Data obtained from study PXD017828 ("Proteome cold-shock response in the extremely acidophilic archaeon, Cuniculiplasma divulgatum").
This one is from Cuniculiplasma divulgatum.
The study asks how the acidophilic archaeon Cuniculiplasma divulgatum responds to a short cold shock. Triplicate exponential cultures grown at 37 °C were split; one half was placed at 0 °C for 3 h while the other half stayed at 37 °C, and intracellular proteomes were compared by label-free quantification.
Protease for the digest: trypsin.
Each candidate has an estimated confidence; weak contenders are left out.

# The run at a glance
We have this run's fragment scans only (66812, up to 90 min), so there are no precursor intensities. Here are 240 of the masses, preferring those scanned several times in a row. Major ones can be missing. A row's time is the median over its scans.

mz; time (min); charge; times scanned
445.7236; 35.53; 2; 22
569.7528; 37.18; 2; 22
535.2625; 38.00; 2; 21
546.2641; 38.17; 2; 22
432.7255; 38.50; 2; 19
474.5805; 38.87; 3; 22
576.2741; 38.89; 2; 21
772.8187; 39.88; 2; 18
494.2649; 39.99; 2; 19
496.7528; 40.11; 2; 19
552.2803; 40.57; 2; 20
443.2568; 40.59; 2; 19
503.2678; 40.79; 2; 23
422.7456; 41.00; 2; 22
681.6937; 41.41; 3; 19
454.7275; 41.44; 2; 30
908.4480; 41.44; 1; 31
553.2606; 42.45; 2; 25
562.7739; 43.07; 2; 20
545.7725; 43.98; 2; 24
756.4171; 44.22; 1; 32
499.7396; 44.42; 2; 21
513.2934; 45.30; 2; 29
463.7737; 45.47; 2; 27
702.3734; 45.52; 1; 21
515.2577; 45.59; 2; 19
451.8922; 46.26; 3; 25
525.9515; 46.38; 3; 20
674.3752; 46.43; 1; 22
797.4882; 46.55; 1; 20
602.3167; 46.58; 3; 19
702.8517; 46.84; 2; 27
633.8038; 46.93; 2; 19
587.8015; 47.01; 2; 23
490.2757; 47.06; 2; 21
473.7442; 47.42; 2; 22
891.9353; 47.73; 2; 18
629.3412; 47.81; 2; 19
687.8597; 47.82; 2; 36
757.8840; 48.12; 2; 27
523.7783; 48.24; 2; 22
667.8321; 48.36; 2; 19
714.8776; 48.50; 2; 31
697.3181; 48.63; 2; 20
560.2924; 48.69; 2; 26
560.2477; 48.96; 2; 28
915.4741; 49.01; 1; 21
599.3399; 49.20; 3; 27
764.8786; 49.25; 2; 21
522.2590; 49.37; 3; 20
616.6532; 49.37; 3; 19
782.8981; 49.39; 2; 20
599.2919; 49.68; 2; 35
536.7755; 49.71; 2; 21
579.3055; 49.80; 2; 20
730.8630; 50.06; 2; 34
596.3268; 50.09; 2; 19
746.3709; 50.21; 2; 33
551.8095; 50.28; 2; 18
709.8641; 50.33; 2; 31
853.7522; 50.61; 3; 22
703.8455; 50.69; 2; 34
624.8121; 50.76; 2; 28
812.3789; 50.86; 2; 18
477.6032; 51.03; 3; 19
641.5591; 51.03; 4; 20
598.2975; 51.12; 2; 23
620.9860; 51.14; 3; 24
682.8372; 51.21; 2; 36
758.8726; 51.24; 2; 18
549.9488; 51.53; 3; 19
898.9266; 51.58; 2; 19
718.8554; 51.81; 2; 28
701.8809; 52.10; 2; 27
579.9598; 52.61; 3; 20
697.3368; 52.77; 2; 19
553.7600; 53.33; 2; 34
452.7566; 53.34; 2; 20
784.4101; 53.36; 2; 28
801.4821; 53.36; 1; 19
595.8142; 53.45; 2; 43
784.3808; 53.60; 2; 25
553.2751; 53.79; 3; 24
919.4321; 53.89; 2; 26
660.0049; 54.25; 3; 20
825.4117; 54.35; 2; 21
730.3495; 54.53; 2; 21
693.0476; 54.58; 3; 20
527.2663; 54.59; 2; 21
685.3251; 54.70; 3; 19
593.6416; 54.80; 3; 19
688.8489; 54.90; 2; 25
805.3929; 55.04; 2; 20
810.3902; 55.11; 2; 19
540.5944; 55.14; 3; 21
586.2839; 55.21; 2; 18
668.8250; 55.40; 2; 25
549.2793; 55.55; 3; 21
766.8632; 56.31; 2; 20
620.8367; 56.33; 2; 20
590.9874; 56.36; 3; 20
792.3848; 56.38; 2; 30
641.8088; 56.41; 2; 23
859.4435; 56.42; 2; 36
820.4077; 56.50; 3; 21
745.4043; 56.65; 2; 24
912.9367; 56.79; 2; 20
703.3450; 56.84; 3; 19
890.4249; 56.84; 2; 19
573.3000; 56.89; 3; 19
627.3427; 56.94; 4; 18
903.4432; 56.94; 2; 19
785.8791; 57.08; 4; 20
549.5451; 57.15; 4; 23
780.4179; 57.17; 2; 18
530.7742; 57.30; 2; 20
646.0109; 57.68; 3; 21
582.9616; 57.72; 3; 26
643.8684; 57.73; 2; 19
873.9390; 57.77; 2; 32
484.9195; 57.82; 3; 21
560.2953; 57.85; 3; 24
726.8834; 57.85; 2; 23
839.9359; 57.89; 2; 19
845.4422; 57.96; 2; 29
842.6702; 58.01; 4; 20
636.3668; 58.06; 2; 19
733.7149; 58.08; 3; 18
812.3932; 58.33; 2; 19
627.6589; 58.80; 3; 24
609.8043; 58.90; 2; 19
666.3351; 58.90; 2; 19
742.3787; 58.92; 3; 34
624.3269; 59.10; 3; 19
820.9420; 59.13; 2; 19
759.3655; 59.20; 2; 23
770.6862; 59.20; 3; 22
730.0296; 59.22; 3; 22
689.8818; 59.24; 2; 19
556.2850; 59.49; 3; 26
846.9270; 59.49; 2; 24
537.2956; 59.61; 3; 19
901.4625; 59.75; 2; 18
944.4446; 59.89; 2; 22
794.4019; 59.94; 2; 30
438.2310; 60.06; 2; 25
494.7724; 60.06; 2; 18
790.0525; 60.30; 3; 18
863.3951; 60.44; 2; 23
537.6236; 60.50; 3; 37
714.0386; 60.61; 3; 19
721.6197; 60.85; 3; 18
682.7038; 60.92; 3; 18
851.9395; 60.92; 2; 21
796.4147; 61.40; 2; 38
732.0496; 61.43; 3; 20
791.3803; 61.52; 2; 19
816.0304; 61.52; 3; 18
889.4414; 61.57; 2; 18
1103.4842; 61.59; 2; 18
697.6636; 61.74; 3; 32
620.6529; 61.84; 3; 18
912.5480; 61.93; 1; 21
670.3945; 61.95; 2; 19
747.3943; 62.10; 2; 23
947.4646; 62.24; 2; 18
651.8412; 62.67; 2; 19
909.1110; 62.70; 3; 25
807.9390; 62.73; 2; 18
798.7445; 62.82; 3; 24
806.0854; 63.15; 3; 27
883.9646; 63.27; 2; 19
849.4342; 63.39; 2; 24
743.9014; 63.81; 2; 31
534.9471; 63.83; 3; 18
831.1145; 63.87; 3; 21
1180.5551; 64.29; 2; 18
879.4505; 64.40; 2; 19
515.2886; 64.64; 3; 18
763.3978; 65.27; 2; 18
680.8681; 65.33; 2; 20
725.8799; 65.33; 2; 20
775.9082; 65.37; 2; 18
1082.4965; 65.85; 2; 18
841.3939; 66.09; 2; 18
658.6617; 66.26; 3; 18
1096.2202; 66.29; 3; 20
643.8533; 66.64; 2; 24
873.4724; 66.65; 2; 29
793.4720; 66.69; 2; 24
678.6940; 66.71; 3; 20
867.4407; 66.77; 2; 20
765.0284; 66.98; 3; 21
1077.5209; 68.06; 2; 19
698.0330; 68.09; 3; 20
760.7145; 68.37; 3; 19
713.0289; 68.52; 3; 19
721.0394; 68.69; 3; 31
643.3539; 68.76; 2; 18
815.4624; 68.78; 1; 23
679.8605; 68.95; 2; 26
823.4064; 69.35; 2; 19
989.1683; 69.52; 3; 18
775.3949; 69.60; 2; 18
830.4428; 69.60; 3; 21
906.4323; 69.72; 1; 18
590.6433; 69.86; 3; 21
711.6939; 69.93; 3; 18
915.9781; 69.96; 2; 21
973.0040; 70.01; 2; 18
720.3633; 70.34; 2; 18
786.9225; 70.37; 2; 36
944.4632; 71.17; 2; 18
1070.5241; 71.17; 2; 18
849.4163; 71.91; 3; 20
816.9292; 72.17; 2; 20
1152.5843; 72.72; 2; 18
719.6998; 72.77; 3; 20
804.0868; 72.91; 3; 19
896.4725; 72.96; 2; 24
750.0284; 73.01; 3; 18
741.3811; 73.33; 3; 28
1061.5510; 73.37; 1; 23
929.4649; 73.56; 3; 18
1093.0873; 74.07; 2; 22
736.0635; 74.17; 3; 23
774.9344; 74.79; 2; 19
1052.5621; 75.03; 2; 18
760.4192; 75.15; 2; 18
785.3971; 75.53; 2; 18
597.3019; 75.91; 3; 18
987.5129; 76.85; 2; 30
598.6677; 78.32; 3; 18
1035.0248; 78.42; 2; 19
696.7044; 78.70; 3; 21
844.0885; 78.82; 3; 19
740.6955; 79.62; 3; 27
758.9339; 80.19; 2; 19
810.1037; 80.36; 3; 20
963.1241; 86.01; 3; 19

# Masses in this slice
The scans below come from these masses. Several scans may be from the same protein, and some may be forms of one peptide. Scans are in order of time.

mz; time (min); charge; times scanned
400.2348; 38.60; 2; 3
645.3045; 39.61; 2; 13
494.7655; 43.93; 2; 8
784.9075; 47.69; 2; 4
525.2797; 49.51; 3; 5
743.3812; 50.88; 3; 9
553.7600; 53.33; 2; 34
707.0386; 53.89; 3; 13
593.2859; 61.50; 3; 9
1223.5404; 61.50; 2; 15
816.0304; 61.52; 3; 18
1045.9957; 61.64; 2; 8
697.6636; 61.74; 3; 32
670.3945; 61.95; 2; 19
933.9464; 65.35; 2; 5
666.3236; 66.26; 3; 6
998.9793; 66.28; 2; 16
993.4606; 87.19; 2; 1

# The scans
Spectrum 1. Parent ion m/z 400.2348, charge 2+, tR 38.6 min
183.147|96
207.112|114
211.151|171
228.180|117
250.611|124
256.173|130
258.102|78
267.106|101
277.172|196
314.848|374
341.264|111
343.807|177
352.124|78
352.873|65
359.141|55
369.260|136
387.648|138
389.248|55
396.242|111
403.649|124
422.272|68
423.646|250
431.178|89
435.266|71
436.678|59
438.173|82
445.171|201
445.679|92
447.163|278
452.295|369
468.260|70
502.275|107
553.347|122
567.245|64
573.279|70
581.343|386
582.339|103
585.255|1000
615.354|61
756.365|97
Leading candidate: unidentified

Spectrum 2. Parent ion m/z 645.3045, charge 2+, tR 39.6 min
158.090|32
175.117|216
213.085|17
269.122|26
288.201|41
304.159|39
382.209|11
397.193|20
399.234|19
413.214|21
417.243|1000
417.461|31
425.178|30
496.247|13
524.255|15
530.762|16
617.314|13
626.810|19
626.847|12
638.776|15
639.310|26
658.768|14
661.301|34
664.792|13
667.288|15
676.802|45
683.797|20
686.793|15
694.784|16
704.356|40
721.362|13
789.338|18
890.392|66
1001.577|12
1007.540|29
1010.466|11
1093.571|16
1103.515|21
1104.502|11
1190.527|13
Leading candidate: VSGGVTYGGYSDK (highly likely)
From: Alcohol dehydrogenase (NADP+) (CPM_0895, A0A1N5UC75)
Annotated peaks: 789.338 (y7), 890.392 (y8), 1103.515 (y11), 1190.527 (y12), 721.362 (b8), 382.209 (b5-18), 1010.466 (b11-18)

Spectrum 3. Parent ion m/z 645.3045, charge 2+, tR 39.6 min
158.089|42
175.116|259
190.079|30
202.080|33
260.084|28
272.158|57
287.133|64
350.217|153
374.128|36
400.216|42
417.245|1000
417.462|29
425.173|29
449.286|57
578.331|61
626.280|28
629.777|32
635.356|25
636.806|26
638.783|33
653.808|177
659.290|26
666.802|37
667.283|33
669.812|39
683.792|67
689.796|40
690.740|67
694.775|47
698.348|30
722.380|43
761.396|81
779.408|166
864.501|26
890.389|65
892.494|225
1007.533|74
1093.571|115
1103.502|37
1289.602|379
Leading candidate: VSGGVTYGGYSDK (highly likely)
From: Alcohol dehydrogenase (NADP+) (CPM_0895, A0A1N5UC75)
Annotated peaks: 626.280 (y6), 890.389 (y8), 1103.502 (y11), 400.216 (b5), 1289.602 (precursor)

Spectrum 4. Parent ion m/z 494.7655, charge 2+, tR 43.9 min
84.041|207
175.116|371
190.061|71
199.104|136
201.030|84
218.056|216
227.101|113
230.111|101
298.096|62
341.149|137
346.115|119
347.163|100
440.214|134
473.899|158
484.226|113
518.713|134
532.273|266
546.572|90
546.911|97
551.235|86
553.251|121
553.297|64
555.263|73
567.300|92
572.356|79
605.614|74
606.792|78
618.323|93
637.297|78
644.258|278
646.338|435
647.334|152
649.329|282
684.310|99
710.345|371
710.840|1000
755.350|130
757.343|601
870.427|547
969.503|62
Leading candidate: TGALPGMVSR (highly likely)
From: Ornithine cyclodeaminase (CPM_1863, A0A1N5WP67)
Annotated peaks: 175.116 (y1), 646.338 (y6), 230.111 (b3)

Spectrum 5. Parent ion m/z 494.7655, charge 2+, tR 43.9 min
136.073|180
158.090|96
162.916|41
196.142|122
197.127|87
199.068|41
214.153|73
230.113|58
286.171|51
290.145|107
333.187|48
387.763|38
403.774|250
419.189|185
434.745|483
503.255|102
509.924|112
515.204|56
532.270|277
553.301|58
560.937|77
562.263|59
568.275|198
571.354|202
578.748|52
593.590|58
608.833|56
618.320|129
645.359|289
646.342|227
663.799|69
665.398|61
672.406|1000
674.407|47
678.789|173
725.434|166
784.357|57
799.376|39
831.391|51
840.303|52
Leading candidate: TGALPGMVSR (about even)
From: Ornithine cyclodeaminase (CPM_1863, A0A1N5WP67), if the peptide is right
Annotated peaks: 646.342 (y6), 230.113 (b3), 158.090 (y1-17)

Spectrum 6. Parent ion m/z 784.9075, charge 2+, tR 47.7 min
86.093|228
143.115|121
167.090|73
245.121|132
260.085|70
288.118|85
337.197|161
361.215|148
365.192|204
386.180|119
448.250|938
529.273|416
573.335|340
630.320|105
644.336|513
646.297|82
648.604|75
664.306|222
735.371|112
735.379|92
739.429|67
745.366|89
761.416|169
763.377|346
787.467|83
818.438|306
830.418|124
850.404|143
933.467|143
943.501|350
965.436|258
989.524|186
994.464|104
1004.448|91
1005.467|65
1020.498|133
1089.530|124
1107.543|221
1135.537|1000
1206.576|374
Leading candidate: unidentified

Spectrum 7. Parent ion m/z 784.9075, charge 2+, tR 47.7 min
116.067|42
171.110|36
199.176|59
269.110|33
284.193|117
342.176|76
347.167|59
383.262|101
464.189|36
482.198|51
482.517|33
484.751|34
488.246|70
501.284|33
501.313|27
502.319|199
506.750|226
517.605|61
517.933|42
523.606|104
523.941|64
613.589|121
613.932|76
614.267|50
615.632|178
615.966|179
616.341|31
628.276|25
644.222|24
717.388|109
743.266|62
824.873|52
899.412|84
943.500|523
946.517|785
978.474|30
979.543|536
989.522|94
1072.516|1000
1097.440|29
Leading candidate: unknown

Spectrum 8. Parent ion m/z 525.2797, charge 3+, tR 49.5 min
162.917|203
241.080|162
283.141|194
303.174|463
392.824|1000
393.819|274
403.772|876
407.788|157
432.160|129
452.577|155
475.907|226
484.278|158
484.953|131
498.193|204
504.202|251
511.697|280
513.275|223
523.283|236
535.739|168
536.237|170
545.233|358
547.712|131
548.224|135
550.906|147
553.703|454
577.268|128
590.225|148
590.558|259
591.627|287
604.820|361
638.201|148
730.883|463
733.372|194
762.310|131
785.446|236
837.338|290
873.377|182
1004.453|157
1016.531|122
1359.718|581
Leading candidate: ITTIEEIKEVDQR (less likely)
From: GTP-dependent dephospho-CoA kinase (CSP5_1269, A0A1N5V7A0), if the peptide is right
Annotated peaks: 303.174 (y2), 1016.531 (y8), 1359.718 (y11), 730.883 (y12^2)

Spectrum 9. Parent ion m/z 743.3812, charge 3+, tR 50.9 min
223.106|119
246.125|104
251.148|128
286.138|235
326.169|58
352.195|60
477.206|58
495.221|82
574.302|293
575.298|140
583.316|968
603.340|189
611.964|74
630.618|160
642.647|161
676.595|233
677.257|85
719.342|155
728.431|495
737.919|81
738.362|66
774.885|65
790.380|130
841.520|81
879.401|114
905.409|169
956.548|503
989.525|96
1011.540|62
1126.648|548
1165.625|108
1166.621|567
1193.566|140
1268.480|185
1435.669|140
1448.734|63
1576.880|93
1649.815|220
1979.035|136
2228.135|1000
Leading candidate: SYPDRPGSIQVENPQGIVSGK (about even)
From: GTP-dependent dephospho-CoA kinase (CSP5_1269, A0A1N5V7A0), if the peptide is right
Annotated peaks: 989.525 (y19^2), 223.106 (a2), 2228.135 (precursor)

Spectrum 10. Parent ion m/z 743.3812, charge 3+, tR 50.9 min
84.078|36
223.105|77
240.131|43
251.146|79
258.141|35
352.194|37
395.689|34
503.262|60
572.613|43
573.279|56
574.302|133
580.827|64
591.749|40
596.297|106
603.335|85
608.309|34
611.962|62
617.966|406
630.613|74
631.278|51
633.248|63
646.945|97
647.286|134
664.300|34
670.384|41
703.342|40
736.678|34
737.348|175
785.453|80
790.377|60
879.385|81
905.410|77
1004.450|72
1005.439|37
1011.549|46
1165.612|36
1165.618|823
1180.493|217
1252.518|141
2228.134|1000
Leading candidate: SYPDRPGSIQVENPQGIVSGK (about even)
From: GTP-dependent dephospho-CoA kinase (CSP5_1269, A0A1N5V7A0), if the peptide is right
Annotated peaks: 785.453 (y8), 670.384 (y7-18), 223.105 (a2), 2228.134 (precursor)

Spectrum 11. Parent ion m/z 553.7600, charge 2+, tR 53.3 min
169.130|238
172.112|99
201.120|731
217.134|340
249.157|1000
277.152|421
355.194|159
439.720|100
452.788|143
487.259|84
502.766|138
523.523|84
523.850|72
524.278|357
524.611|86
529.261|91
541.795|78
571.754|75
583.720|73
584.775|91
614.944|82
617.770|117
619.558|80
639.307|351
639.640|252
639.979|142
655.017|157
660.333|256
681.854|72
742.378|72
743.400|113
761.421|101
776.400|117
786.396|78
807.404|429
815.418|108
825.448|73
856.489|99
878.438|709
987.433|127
Leading candidate: none found

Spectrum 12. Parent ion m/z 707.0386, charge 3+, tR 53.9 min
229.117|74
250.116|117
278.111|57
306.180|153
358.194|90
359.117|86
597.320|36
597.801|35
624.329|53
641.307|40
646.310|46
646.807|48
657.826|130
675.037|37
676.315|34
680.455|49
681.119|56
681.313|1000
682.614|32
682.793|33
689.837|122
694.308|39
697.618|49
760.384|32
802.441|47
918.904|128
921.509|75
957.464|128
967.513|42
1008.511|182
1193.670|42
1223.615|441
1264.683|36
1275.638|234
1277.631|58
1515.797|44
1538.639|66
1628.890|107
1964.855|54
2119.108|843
Leading candidate: NYNVINSVTNAKDPVITEK (about even)
From: Ornithine cyclodeaminase (CPM_1863, A0A1N5WP67), if the peptide is right
Annotated peaks: 1515.797 (y14), 1628.890 (y15), 921.509 (y17^2), 278.111 (b2), 250.116 (a2), 2119.108 (precursor)

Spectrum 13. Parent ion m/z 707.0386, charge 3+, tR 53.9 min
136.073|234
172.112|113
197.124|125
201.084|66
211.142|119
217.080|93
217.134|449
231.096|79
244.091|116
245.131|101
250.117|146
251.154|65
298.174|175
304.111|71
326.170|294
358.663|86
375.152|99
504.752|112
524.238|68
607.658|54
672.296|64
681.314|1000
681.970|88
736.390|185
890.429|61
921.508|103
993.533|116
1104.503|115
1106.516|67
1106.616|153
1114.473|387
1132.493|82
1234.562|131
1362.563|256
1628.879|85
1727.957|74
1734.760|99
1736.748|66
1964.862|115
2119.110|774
Leading candidate: NYNVINSVTNAKDPVITEK (about even)
From: Ornithine cyclodeaminase (CPM_1863, A0A1N5WP67), if the peptide is right
Annotated peaks: 1628.879 (y15), 1727.957 (y16), 921.508 (y17^2), 250.117 (a2), 2119.110 (precursor), 136.073 (imm(Y))

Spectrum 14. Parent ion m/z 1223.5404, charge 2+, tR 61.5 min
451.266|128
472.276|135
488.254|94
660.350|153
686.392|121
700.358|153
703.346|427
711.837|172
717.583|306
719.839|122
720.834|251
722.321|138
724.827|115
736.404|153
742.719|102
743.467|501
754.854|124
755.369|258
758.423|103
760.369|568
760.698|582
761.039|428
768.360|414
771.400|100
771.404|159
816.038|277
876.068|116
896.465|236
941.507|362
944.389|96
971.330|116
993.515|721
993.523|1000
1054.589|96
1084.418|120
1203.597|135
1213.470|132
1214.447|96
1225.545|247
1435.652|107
Leading candidate: SISGSNIGGIEETQEMLDYC[Carbamidomethyl]DK (about even)
From: Alcohol dehydrogenase (NADP+) (CPM_0895, A0A1N5UC75), if the peptide is right
Annotated peaks: 944.389 (y7), 755.369 (b9-18)

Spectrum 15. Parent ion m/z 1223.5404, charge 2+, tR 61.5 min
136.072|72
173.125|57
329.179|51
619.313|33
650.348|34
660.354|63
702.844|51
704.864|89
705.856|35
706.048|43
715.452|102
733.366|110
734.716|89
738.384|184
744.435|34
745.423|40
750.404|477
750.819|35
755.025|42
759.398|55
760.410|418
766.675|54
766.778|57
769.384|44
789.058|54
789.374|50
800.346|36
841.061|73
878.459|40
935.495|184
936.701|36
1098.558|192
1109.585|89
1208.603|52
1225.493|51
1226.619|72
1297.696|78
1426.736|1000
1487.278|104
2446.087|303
Leading candidate: SISGSNIGGIEETQEMLDYC[Carbamidomethyl]DK (about even)
From: Alcohol dehydrogenase (NADP+) (CPM_0895, A0A1N5UC75), if the peptide is right
Annotated peaks: 173.125 (a2), 2446.087 (precursor)

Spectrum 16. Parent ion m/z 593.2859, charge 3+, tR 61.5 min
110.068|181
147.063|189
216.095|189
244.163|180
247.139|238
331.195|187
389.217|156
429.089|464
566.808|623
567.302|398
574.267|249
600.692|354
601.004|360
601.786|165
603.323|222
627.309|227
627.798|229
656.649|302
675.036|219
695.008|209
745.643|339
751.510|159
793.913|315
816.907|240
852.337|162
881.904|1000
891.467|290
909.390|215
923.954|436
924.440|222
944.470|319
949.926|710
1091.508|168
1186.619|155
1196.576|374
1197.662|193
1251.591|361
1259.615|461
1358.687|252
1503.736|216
Leading candidate: not identified

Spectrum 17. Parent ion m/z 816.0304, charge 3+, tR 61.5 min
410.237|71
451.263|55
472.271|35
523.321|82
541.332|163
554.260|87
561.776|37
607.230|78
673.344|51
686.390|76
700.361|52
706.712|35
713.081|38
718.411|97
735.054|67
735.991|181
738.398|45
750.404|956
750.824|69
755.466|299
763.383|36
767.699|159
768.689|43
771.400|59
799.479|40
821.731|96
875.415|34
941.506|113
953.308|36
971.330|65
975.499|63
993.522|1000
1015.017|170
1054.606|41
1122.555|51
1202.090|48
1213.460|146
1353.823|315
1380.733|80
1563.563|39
Leading candidate: SISGSNIGGIEETQEMLDYC[Carbamidomethyl]DK (about even)
From: Alcohol dehydrogenase (NADP+) (CPM_0895, A0A1N5UC75), if the peptide is right
Annotated peaks: no assignments

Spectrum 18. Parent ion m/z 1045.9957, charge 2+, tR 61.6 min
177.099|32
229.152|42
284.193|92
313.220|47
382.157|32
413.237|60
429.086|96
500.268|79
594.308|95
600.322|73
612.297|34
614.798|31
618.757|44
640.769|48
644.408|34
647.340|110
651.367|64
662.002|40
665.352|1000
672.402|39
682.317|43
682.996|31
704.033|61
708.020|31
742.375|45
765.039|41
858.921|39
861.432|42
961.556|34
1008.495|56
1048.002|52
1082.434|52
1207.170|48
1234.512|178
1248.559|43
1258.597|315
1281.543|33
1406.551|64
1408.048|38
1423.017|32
Leading candidate: LGIADLVEPETDDQGNYNK (about even)
From: SAM-dependent methyltransferase (CSP5_0705, A0A1N5TVD2), if the peptide is right
Annotated peaks: 640.769 (y11^2), 284.193 (b3)

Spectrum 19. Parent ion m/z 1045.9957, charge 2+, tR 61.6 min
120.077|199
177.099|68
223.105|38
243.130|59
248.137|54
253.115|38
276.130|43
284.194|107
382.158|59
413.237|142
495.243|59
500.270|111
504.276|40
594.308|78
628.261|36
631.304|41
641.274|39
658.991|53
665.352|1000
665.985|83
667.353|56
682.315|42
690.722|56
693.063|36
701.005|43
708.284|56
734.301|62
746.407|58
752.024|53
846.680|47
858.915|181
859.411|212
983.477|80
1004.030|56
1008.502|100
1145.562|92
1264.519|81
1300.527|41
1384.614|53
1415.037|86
Leading candidate: LGIADLVEPETDDQGNYNK (about even)
From: SAM-dependent methyltransferase (CSP5_0705, A0A1N5TVD2), if the peptide is right
Annotated peaks: 284.194 (b3)

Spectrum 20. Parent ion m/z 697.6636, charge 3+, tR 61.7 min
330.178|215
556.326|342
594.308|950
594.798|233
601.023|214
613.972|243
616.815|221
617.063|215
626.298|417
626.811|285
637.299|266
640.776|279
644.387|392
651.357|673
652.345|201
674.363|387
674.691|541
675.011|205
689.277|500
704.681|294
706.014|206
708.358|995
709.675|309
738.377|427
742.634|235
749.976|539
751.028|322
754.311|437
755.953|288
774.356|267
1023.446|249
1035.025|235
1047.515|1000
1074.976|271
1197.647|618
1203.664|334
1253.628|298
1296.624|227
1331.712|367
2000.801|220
Leading candidate: LGIADLVEPETDDQGNYNK (about even)
From: SAM-dependent methyltransferase (CSP5_0705, A0A1N5TVD2), if the peptide is right
Annotated peaks: 640.776 (y11^2), 1253.628 (b12)

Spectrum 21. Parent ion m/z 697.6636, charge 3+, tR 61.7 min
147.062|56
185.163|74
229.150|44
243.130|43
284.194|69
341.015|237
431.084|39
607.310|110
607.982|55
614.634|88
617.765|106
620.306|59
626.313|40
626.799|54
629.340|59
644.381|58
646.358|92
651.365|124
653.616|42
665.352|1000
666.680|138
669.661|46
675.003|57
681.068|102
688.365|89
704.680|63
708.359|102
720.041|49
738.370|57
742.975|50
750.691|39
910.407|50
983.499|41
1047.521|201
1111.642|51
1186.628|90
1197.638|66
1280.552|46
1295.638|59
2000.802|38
Leading candidate: LGIADLVEPETDDQGNYNK (about even)
From: SAM-dependent methyltransferase (CSP5_0705, A0A1N5TVD2), if the peptide is right
Annotated peaks: 1280.552 (y11), 284.194 (b3)

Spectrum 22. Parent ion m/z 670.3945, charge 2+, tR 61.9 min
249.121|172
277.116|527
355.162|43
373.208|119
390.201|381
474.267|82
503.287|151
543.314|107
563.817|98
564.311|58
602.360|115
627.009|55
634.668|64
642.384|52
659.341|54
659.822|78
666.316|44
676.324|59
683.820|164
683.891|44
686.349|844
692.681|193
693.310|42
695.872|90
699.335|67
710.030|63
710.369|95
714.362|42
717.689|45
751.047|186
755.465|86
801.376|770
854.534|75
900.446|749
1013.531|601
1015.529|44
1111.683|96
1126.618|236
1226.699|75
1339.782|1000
Leading candidate: IDGSIVLVGLPEK (highly likely)
From: Alcohol dehydrogenase (NADP+) (CPM_0895, A0A1N5UC75)
Annotated peaks: 373.208 (y3), 543.314 (y5), 642.384 (y6), 755.465 (y7), 854.534 (y8), 1226.699 (y12), 355.162 (b4-18), 1339.782 (precursor)

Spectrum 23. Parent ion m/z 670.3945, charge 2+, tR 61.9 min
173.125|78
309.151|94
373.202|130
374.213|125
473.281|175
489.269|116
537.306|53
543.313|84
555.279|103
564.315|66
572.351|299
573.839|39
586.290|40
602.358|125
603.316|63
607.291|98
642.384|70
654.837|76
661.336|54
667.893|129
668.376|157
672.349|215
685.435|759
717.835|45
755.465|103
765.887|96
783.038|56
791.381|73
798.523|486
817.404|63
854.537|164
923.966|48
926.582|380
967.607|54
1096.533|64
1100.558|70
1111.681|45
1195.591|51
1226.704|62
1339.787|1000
The same precursor as scan 22 and at about the same time. Recurring here: that scan's y3, y5, y6, y7, y8 and y12.
Leading candidate: IDGSIVLVGLPEK (highly likely)
From: Alcohol dehydrogenase (NADP+) (CPM_0895, A0A1N5UC75)
Annotated peaks: 373.202 (y3), 543.313 (y5), 642.384 (y6), 755.465 (y7), 854.537 (y8), 967.607 (y9), 1111.681 (y11), 1226.704 (y12), 1339.787 (precursor)

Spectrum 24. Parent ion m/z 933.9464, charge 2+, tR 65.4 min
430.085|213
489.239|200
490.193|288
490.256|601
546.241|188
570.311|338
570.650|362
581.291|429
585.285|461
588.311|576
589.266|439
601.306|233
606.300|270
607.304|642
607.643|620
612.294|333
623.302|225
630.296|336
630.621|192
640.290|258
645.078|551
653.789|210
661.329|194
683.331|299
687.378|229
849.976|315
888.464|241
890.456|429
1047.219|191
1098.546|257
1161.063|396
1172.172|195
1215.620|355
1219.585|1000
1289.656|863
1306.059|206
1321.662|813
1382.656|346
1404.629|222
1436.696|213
Leading candidate: SLTEDPENFFVVEANR (highly likely)
From: Ornithine cyclodeaminase (CPM_1863, A0A1N5WP67)
Annotated peaks: 489.239 (y4), 588.311 (y5), 687.378 (y6), 1321.662 (y11), 661.329 (y11^2), 1436.696 (y12), 546.241 (b5)

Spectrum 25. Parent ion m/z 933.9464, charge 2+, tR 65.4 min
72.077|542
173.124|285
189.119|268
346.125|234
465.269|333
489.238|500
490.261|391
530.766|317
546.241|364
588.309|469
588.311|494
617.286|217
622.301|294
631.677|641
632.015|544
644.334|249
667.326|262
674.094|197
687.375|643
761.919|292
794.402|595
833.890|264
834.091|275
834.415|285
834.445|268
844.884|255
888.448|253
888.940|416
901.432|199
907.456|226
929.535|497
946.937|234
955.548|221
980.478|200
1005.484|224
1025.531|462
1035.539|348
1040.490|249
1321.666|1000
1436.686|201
Same precursor as scan 24 and at about the same time. Shared peaks include that scan's b5, y4, y5, y6, y11 and y12.
Leading candidate: SLTEDPENFFVVEANR (highly likely)
From: Ornithine cyclodeaminase (CPM_1863, A0A1N5WP67)
Annotated peaks: 489.238 (y4), 588.309 (y5), 687.375 (y6), 834.445 (y7), 1321.666 (y11), 1436.686 (y12), 833.890 (y14^2), 546.241 (b5), 346.125 (int. TED)

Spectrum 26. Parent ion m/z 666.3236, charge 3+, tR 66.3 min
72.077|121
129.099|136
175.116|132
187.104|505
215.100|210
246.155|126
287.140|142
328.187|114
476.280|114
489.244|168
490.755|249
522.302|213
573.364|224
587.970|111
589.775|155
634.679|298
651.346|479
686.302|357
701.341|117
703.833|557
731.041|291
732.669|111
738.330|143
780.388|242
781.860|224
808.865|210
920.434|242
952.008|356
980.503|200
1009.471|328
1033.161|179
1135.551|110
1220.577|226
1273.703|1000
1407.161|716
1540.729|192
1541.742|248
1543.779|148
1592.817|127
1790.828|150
Leading candidate: VEDLPFNESEFDVVTTR (highly likely)
From: SAM-dependent methyltransferase (CSP5_0705, A0A1N5TVD2)
Annotated peaks: 175.116 (y1), 476.280 (y4), 1540.729 (y13), 701.341 (b6), 1541.742 (y13 13C)

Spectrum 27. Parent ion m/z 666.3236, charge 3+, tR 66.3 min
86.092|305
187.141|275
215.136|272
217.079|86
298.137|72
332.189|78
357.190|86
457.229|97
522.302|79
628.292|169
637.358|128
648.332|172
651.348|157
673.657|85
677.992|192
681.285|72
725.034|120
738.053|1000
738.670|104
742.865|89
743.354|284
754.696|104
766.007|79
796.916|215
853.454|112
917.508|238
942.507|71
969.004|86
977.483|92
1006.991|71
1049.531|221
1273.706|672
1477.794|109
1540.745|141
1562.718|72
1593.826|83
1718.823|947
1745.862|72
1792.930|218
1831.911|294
Leading candidate: VEDLPFNESEFDVVTTR (about even)
From: SAM-dependent methyltransferase (CSP5_0705, A0A1N5TVD2), if the peptide is right
Annotated peaks: 1540.745 (y13), 457.229 (b4)

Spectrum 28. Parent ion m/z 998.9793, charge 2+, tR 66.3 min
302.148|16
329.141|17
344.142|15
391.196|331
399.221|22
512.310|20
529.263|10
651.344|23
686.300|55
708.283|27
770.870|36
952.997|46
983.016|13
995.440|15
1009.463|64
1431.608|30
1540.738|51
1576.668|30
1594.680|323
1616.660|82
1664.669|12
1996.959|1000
Leading candidate: VEDLPFNESEFDVVTTR (about even)
From: SAM-dependent methyltransferase (CSP5_0705, A0A1N5TVD2), if the peptide is right
Annotated peaks: 1540.738 (y13), 770.870 (y13^2), 344.142 (b3), 1996.959 (precursor)

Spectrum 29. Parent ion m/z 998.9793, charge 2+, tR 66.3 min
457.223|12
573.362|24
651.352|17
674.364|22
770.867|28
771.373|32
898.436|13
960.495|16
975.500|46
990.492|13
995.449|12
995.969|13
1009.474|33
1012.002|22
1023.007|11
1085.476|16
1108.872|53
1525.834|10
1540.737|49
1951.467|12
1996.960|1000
Leading candidate: VEDLPFNESEFDVVTTR (about even)
From: SAM-dependent methyltransferase (CSP5_0705, A0A1N5TVD2), if the peptide is right
Annotated peaks: 1540.737 (y13), 770.867 (y13^2), 457.223 (b4), 1996.960 (precursor), 771.373 (y13^2 13C)

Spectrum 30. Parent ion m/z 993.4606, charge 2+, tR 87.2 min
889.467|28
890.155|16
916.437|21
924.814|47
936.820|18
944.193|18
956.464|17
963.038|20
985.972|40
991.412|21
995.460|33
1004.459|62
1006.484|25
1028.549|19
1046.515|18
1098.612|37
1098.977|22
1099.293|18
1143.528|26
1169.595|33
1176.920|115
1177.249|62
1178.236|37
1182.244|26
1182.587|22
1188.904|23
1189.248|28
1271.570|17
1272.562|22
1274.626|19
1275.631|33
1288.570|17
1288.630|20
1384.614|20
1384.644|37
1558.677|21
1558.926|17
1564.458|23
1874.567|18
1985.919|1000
Leading candidate: ELMDILEDAFVEYGEGR (about even)
From: Ornithine cyclodeaminase (CPM_1863, A0A1N5WP67), if the peptide is right
Annotated peaks: 956.464 (y8), 1271.570 (y11), 1384.644 (y12), 1985.919 (precursor)

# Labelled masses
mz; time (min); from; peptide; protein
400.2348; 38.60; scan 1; unknown; -
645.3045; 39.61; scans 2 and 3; VSGGVTYGGYSDK; Alcohol dehydrogenase (NADP+) (A0A1N5UC75)
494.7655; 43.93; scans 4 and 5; TGALPGMVSR; Ornithine cyclodeaminase (A0A1N5WP67)
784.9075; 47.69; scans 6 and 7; unknown; -
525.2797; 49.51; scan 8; ITTIEEIKEVDQR (only a guess); GTP-dependent dephospho-CoA kinase (A0A1N5V7A0), if the peptide is right
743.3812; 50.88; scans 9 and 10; SYPDRPGSIQVENPQGIVSGK (uncertain); GTP-dependent dephospho-CoA kinase (A0A1N5V7A0), if the peptide is right
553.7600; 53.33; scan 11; unknown; -
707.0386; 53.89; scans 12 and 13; NYNVINSVTNAKDPVITEK (uncertain); Ornithine cyclodeaminase (A0A1N5WP67), if the peptide is right
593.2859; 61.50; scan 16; unknown; -
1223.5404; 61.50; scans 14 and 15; SISGSNIGGIEETQEMLDYC[Carbamidomethyl]DK (uncertain); Alcohol dehydrogenase (NADP+) (A0A1N5UC75), if the peptide is right
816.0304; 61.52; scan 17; SISGSNIGGIEETQEMLDYC[Carbamidomethyl]DK (uncertain); Alcohol dehydrogenase (NADP+) (A0A1N5UC75), if the peptide is right
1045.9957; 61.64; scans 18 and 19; LGIADLVEPETDDQGNYNK (uncertain); SAM-dependent methyltransferase (A0A1N5TVD2), if the peptide is right
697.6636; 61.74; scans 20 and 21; LGIADLVEPETDDQGNYNK (uncertain); SAM-dependent methyltransferase (A0A1N5TVD2), if the peptide is right
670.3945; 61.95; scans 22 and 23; IDGSIVLVGLPEK; Alcohol dehydrogenase (NADP+) (A0A1N5UC75)
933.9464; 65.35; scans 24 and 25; SLTEDPENFFVVEANR; Ornithine cyclodeaminase (A0A1N5WP67)
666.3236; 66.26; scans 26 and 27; VEDLPFNESEFDVVTTR; SAM-dependent methyltransferase (A0A1N5TVD2)
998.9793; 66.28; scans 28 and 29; VEDLPFNESEFDVVTTR (uncertain); SAM-dependent methyltransferase (A0A1N5TVD2), if the peptide is right
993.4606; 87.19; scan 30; ELMDILEDAFVEYGEGR (uncertain); Ornithine cyclodeaminase (A0A1N5WP67), if the peptide is right

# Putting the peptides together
- Scans 2, 3, 22 and 23: 2 peptides of Alcohol dehydrogenase (NADP+) (CPM_0895, A0A1N5UC75). These scans cover residues 121-133 and 260-272 of its 348 residues. Scans 14, 15 and 17 may belong here too.
- Scans 4, 24 and 25: 2 peptides of Ornithine cyclodeaminase (CPM_1863, A0A1N5WP67). These scans cover residues 81-96 and 102-111 of its 300 residues. Scans 5, 12, 13 and 30 may belong here too.